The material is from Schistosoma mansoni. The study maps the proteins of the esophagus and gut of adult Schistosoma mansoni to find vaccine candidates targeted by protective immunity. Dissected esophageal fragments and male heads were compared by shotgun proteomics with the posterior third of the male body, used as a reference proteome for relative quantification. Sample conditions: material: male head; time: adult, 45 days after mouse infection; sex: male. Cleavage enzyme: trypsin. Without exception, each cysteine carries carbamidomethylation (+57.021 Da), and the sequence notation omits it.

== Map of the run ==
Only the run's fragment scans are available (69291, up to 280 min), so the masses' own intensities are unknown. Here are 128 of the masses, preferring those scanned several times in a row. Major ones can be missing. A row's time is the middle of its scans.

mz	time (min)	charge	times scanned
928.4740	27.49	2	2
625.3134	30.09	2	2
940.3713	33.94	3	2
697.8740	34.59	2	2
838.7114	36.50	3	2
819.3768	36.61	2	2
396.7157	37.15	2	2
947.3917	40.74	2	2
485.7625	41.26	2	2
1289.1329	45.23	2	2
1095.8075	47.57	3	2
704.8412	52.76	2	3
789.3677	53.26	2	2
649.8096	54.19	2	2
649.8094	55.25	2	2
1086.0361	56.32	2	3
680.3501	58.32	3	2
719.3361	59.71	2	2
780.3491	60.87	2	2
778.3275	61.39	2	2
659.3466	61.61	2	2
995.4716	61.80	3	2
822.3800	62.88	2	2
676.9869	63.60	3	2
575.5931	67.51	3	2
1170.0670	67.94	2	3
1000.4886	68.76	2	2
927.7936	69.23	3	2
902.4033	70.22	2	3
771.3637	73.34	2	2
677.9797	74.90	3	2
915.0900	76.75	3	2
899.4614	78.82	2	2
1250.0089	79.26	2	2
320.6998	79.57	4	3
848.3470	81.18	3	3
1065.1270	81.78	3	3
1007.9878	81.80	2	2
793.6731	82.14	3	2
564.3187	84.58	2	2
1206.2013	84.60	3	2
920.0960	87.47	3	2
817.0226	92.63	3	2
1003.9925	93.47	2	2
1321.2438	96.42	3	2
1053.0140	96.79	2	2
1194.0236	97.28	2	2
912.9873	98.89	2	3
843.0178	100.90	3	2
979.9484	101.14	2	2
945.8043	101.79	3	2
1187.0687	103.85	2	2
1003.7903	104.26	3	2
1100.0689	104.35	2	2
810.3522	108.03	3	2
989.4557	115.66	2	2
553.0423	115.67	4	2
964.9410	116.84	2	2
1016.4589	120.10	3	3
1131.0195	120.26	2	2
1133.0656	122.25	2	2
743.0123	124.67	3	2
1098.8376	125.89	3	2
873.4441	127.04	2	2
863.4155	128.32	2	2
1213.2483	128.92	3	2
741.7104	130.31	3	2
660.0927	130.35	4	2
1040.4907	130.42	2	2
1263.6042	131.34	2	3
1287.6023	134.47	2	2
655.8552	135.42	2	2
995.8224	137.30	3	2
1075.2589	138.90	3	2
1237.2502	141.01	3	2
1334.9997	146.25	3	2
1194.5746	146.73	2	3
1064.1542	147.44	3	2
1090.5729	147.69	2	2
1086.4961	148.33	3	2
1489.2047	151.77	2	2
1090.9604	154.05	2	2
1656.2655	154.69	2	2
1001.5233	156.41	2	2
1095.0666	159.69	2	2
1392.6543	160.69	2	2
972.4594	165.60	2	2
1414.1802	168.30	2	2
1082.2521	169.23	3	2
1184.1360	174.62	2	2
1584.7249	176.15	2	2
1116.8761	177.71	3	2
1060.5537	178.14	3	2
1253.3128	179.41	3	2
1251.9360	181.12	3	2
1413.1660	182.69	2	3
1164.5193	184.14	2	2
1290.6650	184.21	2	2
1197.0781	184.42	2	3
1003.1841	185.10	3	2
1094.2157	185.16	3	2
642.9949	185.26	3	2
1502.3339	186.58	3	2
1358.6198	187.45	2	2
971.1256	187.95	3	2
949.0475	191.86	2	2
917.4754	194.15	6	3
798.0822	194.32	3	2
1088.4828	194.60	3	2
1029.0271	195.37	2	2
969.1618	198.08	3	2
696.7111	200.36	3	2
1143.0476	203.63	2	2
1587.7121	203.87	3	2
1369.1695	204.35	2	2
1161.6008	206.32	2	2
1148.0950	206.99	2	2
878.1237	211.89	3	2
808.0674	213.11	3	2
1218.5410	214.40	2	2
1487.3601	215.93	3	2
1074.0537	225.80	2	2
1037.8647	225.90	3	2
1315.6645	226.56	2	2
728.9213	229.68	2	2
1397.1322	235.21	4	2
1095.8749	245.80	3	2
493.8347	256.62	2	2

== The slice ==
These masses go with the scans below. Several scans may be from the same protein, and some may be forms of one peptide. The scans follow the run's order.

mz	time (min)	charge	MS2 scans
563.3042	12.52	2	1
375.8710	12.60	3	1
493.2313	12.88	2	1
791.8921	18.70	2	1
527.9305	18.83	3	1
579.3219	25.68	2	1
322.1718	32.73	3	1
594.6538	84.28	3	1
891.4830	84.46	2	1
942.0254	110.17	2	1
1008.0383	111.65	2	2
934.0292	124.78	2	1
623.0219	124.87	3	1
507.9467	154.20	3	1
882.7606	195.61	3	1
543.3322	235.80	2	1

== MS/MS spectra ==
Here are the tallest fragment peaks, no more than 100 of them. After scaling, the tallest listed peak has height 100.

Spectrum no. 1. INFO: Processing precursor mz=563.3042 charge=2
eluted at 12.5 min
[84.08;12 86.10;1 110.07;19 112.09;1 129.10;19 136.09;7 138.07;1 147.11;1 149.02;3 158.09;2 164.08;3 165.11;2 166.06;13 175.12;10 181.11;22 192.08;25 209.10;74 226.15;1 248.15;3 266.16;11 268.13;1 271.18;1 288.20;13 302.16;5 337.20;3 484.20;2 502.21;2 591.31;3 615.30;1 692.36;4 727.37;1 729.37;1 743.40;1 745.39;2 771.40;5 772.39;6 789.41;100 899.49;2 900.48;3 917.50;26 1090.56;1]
Fragment ions: immonium K-NH3 84.08; immonium L/I 86.10; immonium H 110.07; immonium R-NH3 112.09; y1-NH3 158.09; y1 175.12; a2 181.11; b2 209.10; int. KP 226.15; int. HK 266.16; y2-NH3 271.18; y2 288.20; b3 337.20; int. PTSSE 502.21; y5 591.31; int. PTSSEL 615.30; y6 692.36; y7-H2O 771.40; y7-NH3 772.39; y7 789.41; y8-H2O 899.49; y8-NH3 900.48; y8 917.50
Top candidate: AHKPTSSELR [99%]

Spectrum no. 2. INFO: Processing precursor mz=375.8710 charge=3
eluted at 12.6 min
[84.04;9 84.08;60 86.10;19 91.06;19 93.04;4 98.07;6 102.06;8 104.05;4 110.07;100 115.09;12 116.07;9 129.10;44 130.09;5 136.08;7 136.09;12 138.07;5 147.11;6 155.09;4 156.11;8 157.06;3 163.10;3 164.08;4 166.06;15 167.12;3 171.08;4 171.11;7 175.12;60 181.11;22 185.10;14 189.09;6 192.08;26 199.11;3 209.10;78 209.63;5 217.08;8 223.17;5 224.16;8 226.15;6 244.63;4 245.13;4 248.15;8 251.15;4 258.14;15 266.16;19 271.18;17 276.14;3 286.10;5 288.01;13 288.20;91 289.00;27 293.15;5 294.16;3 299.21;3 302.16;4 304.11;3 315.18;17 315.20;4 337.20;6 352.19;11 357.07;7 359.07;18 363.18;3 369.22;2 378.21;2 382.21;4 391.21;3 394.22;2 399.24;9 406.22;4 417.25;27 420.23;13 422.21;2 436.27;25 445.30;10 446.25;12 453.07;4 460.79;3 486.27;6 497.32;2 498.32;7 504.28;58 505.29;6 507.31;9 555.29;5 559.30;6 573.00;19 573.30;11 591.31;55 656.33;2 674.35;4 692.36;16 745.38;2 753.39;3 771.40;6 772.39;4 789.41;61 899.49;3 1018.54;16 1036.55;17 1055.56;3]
The same neutral mass as scan 1, at another charge and at about the same time. Shared peaks include that scan's b2, b3, y1, y2, y5, y6 and y7.
Fragment ions: immonium E-H2O 84.04; immonium K-NH3 84.08; immonium L/I 86.10; immonium E 102.06; immonium H 110.07; int. TS-H2O 171.08; int. PT-CO 171.11; y1 175.12; a2 181.11; int. TS 189.09; int. PT 199.11; b2 209.10; int. SE 217.08; int. KP 226.15; int. HK 266.16; y2-NH3 271.18; int. SSE-H2O 286.10; y2 288.20; int. SSE 304.11; b3 337.20; y9^3+ 352.19; y3-H2O 399.24; y3 417.25; y4-H2O 486.27; y4 504.28; y5-H2O 573.30; y5 591.31; y6-H2O 674.35; y6 692.36; y7-H2O 771.40; y7-NH3 772.39; y7 789.41; y8-H2O 899.49; y9-H2O 1036.55
Top candidate: AHKPTSSELR [99%]

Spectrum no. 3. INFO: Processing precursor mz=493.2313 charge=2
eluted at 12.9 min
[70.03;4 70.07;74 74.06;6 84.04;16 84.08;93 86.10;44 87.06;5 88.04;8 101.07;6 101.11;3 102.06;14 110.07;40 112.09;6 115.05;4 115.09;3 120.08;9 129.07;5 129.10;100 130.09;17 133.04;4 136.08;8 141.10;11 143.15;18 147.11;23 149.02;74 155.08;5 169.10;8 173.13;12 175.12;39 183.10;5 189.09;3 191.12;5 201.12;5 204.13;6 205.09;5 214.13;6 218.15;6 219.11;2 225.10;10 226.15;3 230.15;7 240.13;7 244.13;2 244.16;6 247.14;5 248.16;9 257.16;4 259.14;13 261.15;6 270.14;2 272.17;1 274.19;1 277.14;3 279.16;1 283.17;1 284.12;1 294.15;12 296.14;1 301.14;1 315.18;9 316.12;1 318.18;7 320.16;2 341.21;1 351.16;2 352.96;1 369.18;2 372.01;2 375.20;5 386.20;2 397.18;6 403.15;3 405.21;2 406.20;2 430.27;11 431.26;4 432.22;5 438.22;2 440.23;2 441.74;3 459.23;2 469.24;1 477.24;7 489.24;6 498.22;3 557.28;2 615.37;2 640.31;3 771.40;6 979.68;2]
Fragment ions: -
Top candidate: none found

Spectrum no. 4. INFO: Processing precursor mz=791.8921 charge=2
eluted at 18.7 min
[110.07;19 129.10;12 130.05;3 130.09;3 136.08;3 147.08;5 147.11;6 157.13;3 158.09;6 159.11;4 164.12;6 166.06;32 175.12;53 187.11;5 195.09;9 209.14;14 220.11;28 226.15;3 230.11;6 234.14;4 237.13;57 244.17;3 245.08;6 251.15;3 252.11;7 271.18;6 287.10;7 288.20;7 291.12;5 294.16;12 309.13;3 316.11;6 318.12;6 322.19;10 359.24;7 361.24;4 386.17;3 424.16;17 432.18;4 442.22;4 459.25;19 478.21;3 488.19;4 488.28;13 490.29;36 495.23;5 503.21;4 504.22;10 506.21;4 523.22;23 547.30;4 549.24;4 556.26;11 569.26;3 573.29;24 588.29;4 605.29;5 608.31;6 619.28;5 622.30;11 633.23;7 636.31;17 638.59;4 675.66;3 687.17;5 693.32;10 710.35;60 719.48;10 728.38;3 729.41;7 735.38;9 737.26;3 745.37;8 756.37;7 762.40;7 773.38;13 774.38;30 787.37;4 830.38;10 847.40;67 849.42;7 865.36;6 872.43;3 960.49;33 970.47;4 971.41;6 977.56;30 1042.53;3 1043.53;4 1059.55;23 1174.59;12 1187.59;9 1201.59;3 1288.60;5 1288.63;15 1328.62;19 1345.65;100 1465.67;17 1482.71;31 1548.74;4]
Fragment ions: y1-NH3 158.09; y1 175.12; int. HG 195.09; a2 209.14; b2 237.13; int. LH 251.15; int. HN 252.11; int. GND 287.10; b3 294.16; int. HGN 309.13; y2 322.19; int. GNDV 386.17; int. HGND 424.16; y3-NH3 442.22; y3 459.25; a5 495.23; b5 523.22; y4-NH3 556.26; y4 573.29; b6 622.30; y5-NH3 693.32; y5 710.35; b7 735.38; y6-NH3 830.38; y6 847.40; b8 872.43; y7 960.49; y8-NH3 1042.53; y8-NH3 13C 1043.53; y8 1059.55; y9 1174.59; y10 1288.63; y11-NH3 1328.62; y11 1345.65; y12-NH3 1465.67; y12 1482.71
Top candidate: VHGNDVLHHNHFR isolated at M+1 [99%]

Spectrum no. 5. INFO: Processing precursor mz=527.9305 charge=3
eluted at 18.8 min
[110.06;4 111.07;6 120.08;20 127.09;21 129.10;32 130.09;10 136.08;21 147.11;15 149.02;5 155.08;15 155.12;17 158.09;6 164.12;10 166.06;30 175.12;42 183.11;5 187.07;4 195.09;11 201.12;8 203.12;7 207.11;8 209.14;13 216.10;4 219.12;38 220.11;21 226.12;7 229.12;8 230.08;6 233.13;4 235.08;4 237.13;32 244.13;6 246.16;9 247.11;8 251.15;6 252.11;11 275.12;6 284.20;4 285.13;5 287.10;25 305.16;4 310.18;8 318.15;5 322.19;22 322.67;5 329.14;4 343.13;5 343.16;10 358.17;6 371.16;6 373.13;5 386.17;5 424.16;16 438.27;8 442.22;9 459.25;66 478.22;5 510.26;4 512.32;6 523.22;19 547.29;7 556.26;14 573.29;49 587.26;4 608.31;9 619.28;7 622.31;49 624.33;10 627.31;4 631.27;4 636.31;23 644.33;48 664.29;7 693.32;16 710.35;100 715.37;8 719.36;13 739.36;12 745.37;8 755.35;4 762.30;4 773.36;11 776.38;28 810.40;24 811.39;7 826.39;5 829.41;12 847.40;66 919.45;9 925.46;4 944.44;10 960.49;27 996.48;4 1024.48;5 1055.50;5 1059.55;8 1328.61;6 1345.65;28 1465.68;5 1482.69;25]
Fragment ions: immonium F 120.08; y1-NH3 158.09; y1 175.12; int. HG 195.09; a2 209.14; int. ND 230.08; b2 237.13; int. LH 251.15; int. HN 252.11; int. HH 275.12; int. HF 285.13; int. GND 287.10; y2-NH3 305.16; y2 322.19; int. NDV 329.14; int. GNDV 386.17; int. HGND 424.16; y3-NH3 442.22; y3 459.25; b5 523.22; y4-NH3 556.26; y4 573.29; y10-NH3^2+ 636.31; y5-NH3 693.32; y5 710.35; y6 847.40; y7 960.49; y11-NH3 1328.61; y11 1345.65; y12-NH3 1465.68
Top candidate: VHGNDVLHHNHFR [99%]
Probably mixed in: M[Oxidation]VADADKYK (2+), giving y1 147.11; b2 247.11; y2 310.18; b3 318.15; y3 438.27; y5 624.33; y6 739.36; y7 810.40

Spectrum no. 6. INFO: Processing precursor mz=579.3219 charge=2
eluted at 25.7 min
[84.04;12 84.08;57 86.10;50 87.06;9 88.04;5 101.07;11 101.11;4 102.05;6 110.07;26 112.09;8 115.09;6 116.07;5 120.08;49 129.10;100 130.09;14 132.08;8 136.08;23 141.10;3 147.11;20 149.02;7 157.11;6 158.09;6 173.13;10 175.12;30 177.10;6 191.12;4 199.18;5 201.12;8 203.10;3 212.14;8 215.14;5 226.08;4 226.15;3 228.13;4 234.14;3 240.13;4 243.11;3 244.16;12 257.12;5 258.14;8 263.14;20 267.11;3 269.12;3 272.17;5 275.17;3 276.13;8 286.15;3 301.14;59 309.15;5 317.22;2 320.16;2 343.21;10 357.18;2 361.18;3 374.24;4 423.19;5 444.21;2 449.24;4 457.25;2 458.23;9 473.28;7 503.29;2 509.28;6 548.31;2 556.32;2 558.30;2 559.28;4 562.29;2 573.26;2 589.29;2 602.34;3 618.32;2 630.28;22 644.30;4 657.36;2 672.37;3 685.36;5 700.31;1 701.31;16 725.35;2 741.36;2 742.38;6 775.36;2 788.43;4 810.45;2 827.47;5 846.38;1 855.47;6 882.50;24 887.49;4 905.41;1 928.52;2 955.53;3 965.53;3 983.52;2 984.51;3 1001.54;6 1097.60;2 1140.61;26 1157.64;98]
Fragment ions: immonium E-H2O 84.04; immonium L/I 86.10; immonium N 87.06; immonium Q 101.07; immonium E 102.05; immonium R-NH3 112.09; y1-H2O 157.11; y1-NH3 158.09; y1 175.12; y2-NH3 286.15; b4 457.25; y4 473.28; b5 556.32; b6 685.36; b7-NH3 725.35; b7 742.38; y7 788.43; a8 827.47; b8 855.47; y8 887.49; a9 955.53; b9-H2O 965.53; b9 983.52; y9-NH3 984.51; y9 1001.54; precursor 1157.64
Top candidate: RNVSVEGLQR [90%]

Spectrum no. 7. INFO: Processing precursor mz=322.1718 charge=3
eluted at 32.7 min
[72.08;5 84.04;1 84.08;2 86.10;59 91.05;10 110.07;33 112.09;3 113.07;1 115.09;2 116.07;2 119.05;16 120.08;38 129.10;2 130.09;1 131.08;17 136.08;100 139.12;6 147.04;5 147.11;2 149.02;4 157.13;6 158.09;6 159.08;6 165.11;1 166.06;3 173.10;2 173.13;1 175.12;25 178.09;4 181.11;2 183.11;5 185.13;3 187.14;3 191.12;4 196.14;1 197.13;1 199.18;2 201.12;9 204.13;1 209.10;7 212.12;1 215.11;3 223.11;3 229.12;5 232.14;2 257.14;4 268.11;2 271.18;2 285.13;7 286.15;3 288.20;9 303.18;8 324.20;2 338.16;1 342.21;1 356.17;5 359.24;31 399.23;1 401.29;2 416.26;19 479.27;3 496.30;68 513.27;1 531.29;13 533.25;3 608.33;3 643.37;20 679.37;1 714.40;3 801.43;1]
Fragment ions: immonium L/I 86.10; immonium H 110.07; immonium R-NH3 112.09; immonium F 120.08; int. SA-CO 131.08; immonium Y 136.08; int. AI-CO 157.13; y1-NH3 158.09; int. SA 159.08; y1 175.12; int. HA-CO 181.11; int. AI 185.13; int. HA 209.10; a2 223.11; int. FH-CO 257.14; y2-NH3 271.18; int. FH 285.13; y2 288.20; y3-NH3 342.21; int. AFH 356.17; y3 359.24; y4-NH3 479.27; y4 496.30; y5 643.37; y6 714.40; y7 801.43
Top candidate: YSAFHAIR [99%]

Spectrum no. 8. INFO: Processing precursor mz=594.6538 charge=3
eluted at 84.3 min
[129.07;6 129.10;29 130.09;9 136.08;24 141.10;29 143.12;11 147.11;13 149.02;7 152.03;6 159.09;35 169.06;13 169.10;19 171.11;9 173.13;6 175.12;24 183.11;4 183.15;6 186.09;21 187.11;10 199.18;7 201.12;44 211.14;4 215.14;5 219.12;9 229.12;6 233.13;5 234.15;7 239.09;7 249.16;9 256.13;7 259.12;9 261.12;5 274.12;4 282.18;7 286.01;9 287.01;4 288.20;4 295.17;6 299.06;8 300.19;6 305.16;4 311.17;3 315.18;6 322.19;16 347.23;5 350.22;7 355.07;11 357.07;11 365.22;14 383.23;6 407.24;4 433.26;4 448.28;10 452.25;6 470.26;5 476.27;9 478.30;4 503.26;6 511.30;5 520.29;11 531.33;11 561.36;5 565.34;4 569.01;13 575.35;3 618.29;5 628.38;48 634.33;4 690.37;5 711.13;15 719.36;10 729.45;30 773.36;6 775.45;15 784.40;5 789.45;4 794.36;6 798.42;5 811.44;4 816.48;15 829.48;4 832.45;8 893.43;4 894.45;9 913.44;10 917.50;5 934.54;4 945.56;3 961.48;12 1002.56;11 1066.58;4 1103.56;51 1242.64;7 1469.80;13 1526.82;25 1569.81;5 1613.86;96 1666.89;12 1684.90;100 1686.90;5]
Fragment ions: a2 141.10; b2 169.10; y1 175.12; b3 256.13; y2-NH3 305.16; y2 322.19; y4-NH3 503.26; y4 520.29; y6 794.36; y14-H2O^2+ 798.42; y7 893.43; y9 1103.56; y10-NH3 1242.64; y12 1469.80; y13 1526.82; y14 1613.86; y15-H2O 1666.89; y15 1684.90
Top candidate: PASGPLRPIVNCPTFR [99%]

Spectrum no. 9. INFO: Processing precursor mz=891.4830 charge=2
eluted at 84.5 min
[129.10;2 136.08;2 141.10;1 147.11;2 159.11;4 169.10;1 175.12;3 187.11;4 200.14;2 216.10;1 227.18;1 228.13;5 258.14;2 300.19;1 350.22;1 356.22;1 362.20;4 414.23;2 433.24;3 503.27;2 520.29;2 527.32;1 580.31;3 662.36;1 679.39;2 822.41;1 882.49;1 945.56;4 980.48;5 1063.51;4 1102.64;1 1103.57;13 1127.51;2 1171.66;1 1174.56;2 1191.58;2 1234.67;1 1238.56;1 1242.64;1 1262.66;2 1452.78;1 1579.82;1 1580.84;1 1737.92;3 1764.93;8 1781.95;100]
The same neutral mass as scan 8, in a different charge state and at about the same time. The peaks in common include that scan's b2, y1, y4 and y9.
Fragment ions: a2 141.10; b2 169.10; y1 175.12; a3 228.13; y4 520.29; b7-NH3 662.36; b7 679.39; b11 1102.64; y9 1103.57; a12 1234.67; y10-NH3 1242.64; b12 1262.66; y12-NH3 1452.78; precursor 1781.95
Top candidate: PASGPLRPIVNCPTFR [85%] / anything else [15%]

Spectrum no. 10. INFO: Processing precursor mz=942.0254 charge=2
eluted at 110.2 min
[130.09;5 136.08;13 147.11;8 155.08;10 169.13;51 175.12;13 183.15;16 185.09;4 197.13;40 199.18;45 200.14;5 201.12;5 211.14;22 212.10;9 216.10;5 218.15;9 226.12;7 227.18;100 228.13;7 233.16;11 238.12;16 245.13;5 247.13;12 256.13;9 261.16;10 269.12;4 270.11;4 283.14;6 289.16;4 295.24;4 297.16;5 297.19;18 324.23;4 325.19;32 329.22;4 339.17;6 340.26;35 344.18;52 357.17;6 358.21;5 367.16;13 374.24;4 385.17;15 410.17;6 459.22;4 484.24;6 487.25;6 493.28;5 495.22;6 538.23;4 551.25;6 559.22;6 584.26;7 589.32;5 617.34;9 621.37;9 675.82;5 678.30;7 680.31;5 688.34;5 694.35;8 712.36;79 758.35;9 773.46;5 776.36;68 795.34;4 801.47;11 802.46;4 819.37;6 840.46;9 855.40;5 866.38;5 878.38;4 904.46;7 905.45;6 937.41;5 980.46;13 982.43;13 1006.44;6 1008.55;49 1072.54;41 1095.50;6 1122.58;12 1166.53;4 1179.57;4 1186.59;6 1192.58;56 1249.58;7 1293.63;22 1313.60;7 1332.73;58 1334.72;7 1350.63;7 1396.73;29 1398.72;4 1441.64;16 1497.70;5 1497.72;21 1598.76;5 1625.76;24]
Fragment ions: y1-NH3 130.09; y1 147.11; a2 199.18; y2-H2O 200.14; y2-NH3 201.12; y2 218.15; b2 227.18; int. NPA 283.14; int. PQA 297.16; int. PAK 297.19; int. PLN 325.19; b3 340.26; int. LFP 358.21; int. ILF 374.24; y5-CH4SO 487.25; int. PLNPA 493.28; y5 551.25; int. PQAM[Oxidation]D 559.22; int. PLNPAK 621.37; y7-CH4SO 712.36; y7-H2O 758.35; y7 776.36; y8-CH4SO 840.46; y8 904.46; y10-CH4SO 1008.55; y10 1072.54; y11 1186.59; y13-CH4SO 1332.73; y13 1396.73
Top candidate: LILFPLNPAKPQAM[Oxidation]DAK [99%]
Probably mixed in: QSATGFTPLYMAAQENR (2+), giving y1 175.12; b2 216.10; y2 289.16; y6 688.34; y7 819.37; y8 982.43; y10 1192.58; y11 1293.63; y13 1497.72; y14 1598.76

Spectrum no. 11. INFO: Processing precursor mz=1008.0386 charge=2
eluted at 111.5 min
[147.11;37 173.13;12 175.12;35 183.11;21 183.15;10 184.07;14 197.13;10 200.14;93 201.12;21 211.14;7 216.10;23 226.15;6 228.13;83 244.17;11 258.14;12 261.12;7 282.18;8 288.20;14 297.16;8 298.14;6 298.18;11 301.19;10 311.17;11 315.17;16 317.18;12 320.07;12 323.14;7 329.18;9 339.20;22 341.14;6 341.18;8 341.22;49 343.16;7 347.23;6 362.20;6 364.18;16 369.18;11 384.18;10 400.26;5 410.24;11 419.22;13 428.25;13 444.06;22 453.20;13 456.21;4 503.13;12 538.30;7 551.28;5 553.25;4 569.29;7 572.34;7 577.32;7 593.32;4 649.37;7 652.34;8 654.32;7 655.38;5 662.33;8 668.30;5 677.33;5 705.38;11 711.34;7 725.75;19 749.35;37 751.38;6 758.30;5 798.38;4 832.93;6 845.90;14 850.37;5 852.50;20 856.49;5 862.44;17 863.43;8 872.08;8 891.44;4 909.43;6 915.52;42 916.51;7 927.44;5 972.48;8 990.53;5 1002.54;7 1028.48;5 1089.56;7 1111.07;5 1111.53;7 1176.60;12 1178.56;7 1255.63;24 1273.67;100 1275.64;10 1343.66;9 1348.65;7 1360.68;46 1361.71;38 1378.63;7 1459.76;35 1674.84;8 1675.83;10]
Fragment ions: y1 147.11; int. LS-CO 173.13; int. LS-H2O 183.11; int. PL-CO 183.15; a2 200.14; int. LS 201.12; int. PL 211.14; int. SQ 216.10; b2 228.13; int. SQV-H2O 297.16; int. SPL 298.18; int. LSQ-H2O 311.17; int. SQV 315.17; int. LSQ 329.18; int. PLQ 339.20; b3 341.22; y3 347.23; a4 400.26; b4-H2O 410.24; b4 428.25; b5-H2O 538.30; int. PLQTE 569.29; y5 577.32; b6 655.38; y6 705.38; y8 915.52; y9 1002.54; y10 1089.56; y11 1176.60; y12-H2O 1255.63; y12 1273.67; y13-NH3 1343.66; y13 1360.68; y14 1459.76; y16 1674.84
Top candidate: NILSQVSPSSSPLQTETVK [99%]

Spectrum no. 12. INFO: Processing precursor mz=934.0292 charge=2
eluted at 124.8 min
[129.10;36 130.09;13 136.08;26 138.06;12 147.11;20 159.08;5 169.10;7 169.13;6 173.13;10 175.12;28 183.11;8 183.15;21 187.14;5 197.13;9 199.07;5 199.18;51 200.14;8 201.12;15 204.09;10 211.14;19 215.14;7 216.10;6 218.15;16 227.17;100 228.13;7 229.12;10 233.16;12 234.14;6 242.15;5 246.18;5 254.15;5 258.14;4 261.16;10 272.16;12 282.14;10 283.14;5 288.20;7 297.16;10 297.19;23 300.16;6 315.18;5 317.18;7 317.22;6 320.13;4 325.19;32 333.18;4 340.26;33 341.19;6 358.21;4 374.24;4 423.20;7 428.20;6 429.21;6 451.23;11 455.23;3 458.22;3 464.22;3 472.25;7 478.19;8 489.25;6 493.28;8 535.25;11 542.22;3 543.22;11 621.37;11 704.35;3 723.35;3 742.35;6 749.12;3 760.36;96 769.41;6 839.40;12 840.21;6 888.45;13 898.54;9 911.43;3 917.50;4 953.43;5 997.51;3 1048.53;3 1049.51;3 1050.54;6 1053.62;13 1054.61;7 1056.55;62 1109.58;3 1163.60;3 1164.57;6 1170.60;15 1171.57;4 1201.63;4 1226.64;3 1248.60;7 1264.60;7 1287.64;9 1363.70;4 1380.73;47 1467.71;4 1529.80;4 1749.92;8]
Compared with scan 10, the neutral mass is about 15.99 Da lighter. Shared peaks include that scan's b2, b3, y1 and y2. Moved by the same mass: that scan's y5 to 535.25, y7 to 760.36, y8 to 888.45, y10 to 1056.55, y11 to 1170.60.
Fragment ions: y1-H2O 129.10; y1-NH3 130.09; y1 147.11; int. PA 169.10; int. PL-CO 183.15; a2 199.18; y2-H2O 200.14; y2-NH3 201.12; int. PL 211.14; y2 218.15; b2 227.17; int. LN 228.13; int. LF-CO 233.16; int. LF 261.16; int. NPA 283.14; int. PQA 297.16; int. PAK 297.19; int. PLN 325.19; y3 333.18; b3 340.26; int. LFP 358.21; int. ILF 374.24; int. PQAM 428.20; y4 464.22; int. FPLN 472.25; int. PLNPA 493.28; y5 535.25; int. PQAMD 543.22; int. PLNPAK 621.37; y7-H2O 742.35; y7 760.36; y8 888.45; y10 1056.55; y11 1170.60; y13-NH3 1363.70; y13 1380.73
Top candidate: LILFPLNPAKPQAMDAK [99%]

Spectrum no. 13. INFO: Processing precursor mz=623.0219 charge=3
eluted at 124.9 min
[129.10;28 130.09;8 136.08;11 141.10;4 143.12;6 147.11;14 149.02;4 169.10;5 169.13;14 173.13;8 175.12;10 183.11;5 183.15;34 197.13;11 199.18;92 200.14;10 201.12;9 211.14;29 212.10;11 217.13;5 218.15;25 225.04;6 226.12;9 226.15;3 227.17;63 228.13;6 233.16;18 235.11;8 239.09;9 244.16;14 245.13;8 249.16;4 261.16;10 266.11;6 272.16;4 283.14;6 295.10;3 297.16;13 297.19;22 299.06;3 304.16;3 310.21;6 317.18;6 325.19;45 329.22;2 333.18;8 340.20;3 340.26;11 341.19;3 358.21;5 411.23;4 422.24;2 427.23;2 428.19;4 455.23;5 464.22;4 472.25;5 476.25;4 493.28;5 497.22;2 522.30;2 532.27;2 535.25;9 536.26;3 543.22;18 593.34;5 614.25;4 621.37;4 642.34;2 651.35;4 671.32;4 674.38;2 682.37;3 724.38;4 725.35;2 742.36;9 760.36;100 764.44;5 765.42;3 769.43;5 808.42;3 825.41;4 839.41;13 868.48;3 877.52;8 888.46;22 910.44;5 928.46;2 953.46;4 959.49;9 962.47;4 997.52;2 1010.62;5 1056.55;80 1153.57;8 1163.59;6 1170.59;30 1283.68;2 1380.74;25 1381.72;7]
Same neutral mass as scan 12, at another charge and at about the same time. Recurring here: that scan's y3, y4, y5, y7, y8, y10, y11 and y13.
Fragment ions: y1-H2O 129.10; y1-NH3 130.09; int. PA-CO 141.10; y1 147.11; int. PA 169.10; int. PL-CO 183.15; a2 199.18; y2-H2O 200.14; y2-NH3 201.12; int. PL 211.14; int. NP 212.10; int. FP-CO 217.13; y2 218.15; int. PQ 226.12; int. KP 226.15; b2 227.17; int. LN 228.13; int. LF-CO 233.16; int. FP 245.13; int. LF 261.16; int. NPA 283.14; int. PQA 297.16; int. PAK 297.19; int. PLN 325.19; y3 333.18; b3 340.26; int. LFP 358.21; int. NPAK 411.23; int. PLNP 422.24; int. PQAM 428.19; y4 464.22; int. FPLN 472.25; int. PLNPA 493.28; int. PAKPQ 522.30; y5 535.25; int. PQAMD 543.22; int. PAKPQA 593.34; int. PLNPAK 621.37; y12^2+ 642.34; y7-H2O 742.36; y7 760.36; y16-H2O^2+ 868.48; y8 888.46; y9 959.49; y10 1056.55; y11-NH3 1153.57; y11 1170.59; y12 1283.68; y13 1380.74
Top candidate: LILFPLNPAKPQAMDAK [99%]

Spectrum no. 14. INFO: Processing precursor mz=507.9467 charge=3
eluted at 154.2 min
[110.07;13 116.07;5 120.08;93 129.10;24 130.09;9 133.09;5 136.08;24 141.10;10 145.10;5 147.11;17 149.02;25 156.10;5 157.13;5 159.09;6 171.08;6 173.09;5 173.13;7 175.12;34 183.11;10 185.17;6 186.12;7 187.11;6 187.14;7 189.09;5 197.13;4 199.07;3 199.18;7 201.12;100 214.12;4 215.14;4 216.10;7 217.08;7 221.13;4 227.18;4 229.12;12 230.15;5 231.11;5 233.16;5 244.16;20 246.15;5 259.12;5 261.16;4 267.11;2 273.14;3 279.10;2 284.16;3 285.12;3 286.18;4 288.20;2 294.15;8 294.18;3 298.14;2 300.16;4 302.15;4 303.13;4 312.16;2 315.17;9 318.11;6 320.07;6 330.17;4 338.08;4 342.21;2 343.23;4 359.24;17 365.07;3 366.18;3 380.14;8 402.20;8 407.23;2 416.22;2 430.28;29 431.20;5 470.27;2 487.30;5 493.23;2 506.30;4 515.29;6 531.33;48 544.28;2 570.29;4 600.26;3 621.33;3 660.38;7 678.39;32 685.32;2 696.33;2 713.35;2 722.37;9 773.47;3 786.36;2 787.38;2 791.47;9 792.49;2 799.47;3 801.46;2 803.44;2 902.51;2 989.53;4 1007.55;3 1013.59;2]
Fragment ions: immonium F 120.08; int. TA-CO 145.10; int. ST-H2O 171.08; int. TA 173.09; a2 173.13; y1 175.12; b2-H2O 183.11; int. NV-CO 186.12; int. VS 187.11; int. ST 189.09; int. SE-H2O 199.07; b2 201.12; int. NV 214.12; int. TN 216.10; int. SE 217.08; int. LF-CO 233.16; y2 246.15; int. LF 261.16; b3-H2O 284.16; int. STN-H2O 285.12; int. TAI 286.18; int. STN 303.13; int. SEL-H2O 312.16; int. TNV 315.17; int. SEL 330.17; y3-NH3 342.21; y3 359.24; int. STNV 402.20; b4 416.22; y4 430.28; b5 515.29; y5 531.33; y6-H2O 660.38; y6 678.39; b7-H2O 713.35; y7-H2O 773.47; y8-H2O 902.51; y9-H2O 989.53; y9 1007.55
Top candidate: ISTNVSELFTAIAR [99%]

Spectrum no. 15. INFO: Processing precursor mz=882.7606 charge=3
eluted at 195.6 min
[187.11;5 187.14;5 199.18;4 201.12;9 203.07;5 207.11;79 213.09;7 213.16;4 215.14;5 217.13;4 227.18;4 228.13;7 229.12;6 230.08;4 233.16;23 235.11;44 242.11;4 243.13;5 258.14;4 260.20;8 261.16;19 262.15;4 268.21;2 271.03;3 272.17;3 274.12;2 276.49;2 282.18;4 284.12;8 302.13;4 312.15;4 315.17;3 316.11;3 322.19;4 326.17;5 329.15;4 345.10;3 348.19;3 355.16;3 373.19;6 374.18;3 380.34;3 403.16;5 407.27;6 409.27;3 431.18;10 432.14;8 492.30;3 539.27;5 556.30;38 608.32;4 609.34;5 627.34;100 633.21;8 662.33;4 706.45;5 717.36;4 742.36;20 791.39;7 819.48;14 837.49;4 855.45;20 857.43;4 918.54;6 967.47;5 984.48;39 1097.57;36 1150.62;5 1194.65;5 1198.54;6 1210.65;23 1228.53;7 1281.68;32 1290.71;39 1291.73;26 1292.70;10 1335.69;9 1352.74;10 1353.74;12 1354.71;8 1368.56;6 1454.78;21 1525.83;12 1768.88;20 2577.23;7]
Fragment ions: int. LL-CO 199.18; int. ID-CO 201.12; int. DS 203.07; a2 207.11; int. LE-CO 215.14; int. LL 227.18; int. ID 229.12; int. ND 230.08; int. FI-CO 233.16; b2 235.11; int. LE 243.13; int. FI 261.16; int. DAP 284.12; int. EAT 302.13; int. ATAA 315.17; int. DEA 316.11; y2 322.19; int. NDV 329.15; b3 348.19; int. DSND 432.14; y4-NH3 539.27; y4 556.30; y5 627.34; y6 742.36; y7 855.45; y8-NH3 967.47; y8 984.48; y9 1097.57; y10 1210.65; y11 1281.68; y12-NH3 1335.69; y12 1352.74; y12 13C 1353.74; y16 1768.88
Top candidate: SFIDSNDVDEATAALLELDAPHFR [99%]

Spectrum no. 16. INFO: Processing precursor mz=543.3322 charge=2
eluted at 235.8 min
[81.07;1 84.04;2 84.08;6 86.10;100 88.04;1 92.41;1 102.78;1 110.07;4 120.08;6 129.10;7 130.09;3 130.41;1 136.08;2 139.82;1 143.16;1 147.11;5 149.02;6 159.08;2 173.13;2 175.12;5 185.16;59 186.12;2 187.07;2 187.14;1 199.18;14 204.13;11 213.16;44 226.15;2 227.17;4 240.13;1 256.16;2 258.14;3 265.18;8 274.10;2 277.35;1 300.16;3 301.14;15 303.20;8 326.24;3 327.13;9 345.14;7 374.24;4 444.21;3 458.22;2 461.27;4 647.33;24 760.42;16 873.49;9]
Fragment ions: immonium E-H2O 84.04; immonium K-NH3 84.08; immonium L/I 86.10; y1-H2O 129.10; y1-NH3 130.09; y1 147.11; int. SA 159.08; a2 185.16; y2-H2O 186.12; int. GE 187.07; int. IL-CO 199.18; y2 204.13; b2 213.16; int. IL 227.17; int. SAV-H2O 240.13; int. SAV 258.14; int. GES 274.10; int. LGE 300.16; y3 303.20; b3 326.24; int. GESA 345.14; y4 374.24; y5 461.27; y7 647.33; y8 760.42
Top candidate: LVILGESAVGK [99%]

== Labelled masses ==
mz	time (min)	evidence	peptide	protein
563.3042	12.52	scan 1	AHKPTSSELR	RPL13
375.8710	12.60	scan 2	AHKPTSSELR	RPL13
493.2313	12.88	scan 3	no label	-
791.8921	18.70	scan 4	VHGNDVLHHNHFR isolated at M+1	RPL13
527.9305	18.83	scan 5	VHGNDVLHHNHFR	RPL13
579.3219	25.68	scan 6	RNVSVEGLQR	RPL13
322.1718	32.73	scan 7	YSAFHAIR	RPL13
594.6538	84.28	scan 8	PASGPLRPIVNCPTFR	RPL13
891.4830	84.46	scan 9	PASGPLRPIVNCPTFR	RPL13
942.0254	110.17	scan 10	LILFPLNPAKPQAM[Oxidation]DAK	RPL13
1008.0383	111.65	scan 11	NILSQVSPSSSPLQTETVK	Programmed cell death protein 4 (G4M0A0)
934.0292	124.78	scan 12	LILFPLNPAKPQAMDAK	RPL13
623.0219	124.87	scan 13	LILFPLNPAKPQAMDAK	RPL13
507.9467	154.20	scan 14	ISTNVSELFTAIAR	Putative rab5 (A0A3Q0KES8)
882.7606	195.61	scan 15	SFIDSNDVDEATAALLELDAPHFR	Programmed cell death protein 4 (G4M0A0)
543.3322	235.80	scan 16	LVILGESAVGK	Putative rab5 (A0A3Q0KES8)

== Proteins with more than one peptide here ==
- Scans 1, 2, 4, 5, 6, 7, 8, 9, 10, 12 and 13: 6 peptides of Large ribosomal subunit protein eL13 (RPL13, Q95043). These scans cover residues 2-14, 49-64, 102-111, 123-139 and 165-182 of its 184 residues.
- Scans 11 and 15: 2 peptides of Programmed cell death protein 4 (G4M0A0). These scans cover residues 273-291 and 400-423 of its 534 residues.
- Scans 14 and 16: 2 peptides of Putative rab5 (A0A3Q0KES8). These scans cover residues 9-19 and 154-167 of its 198 residues.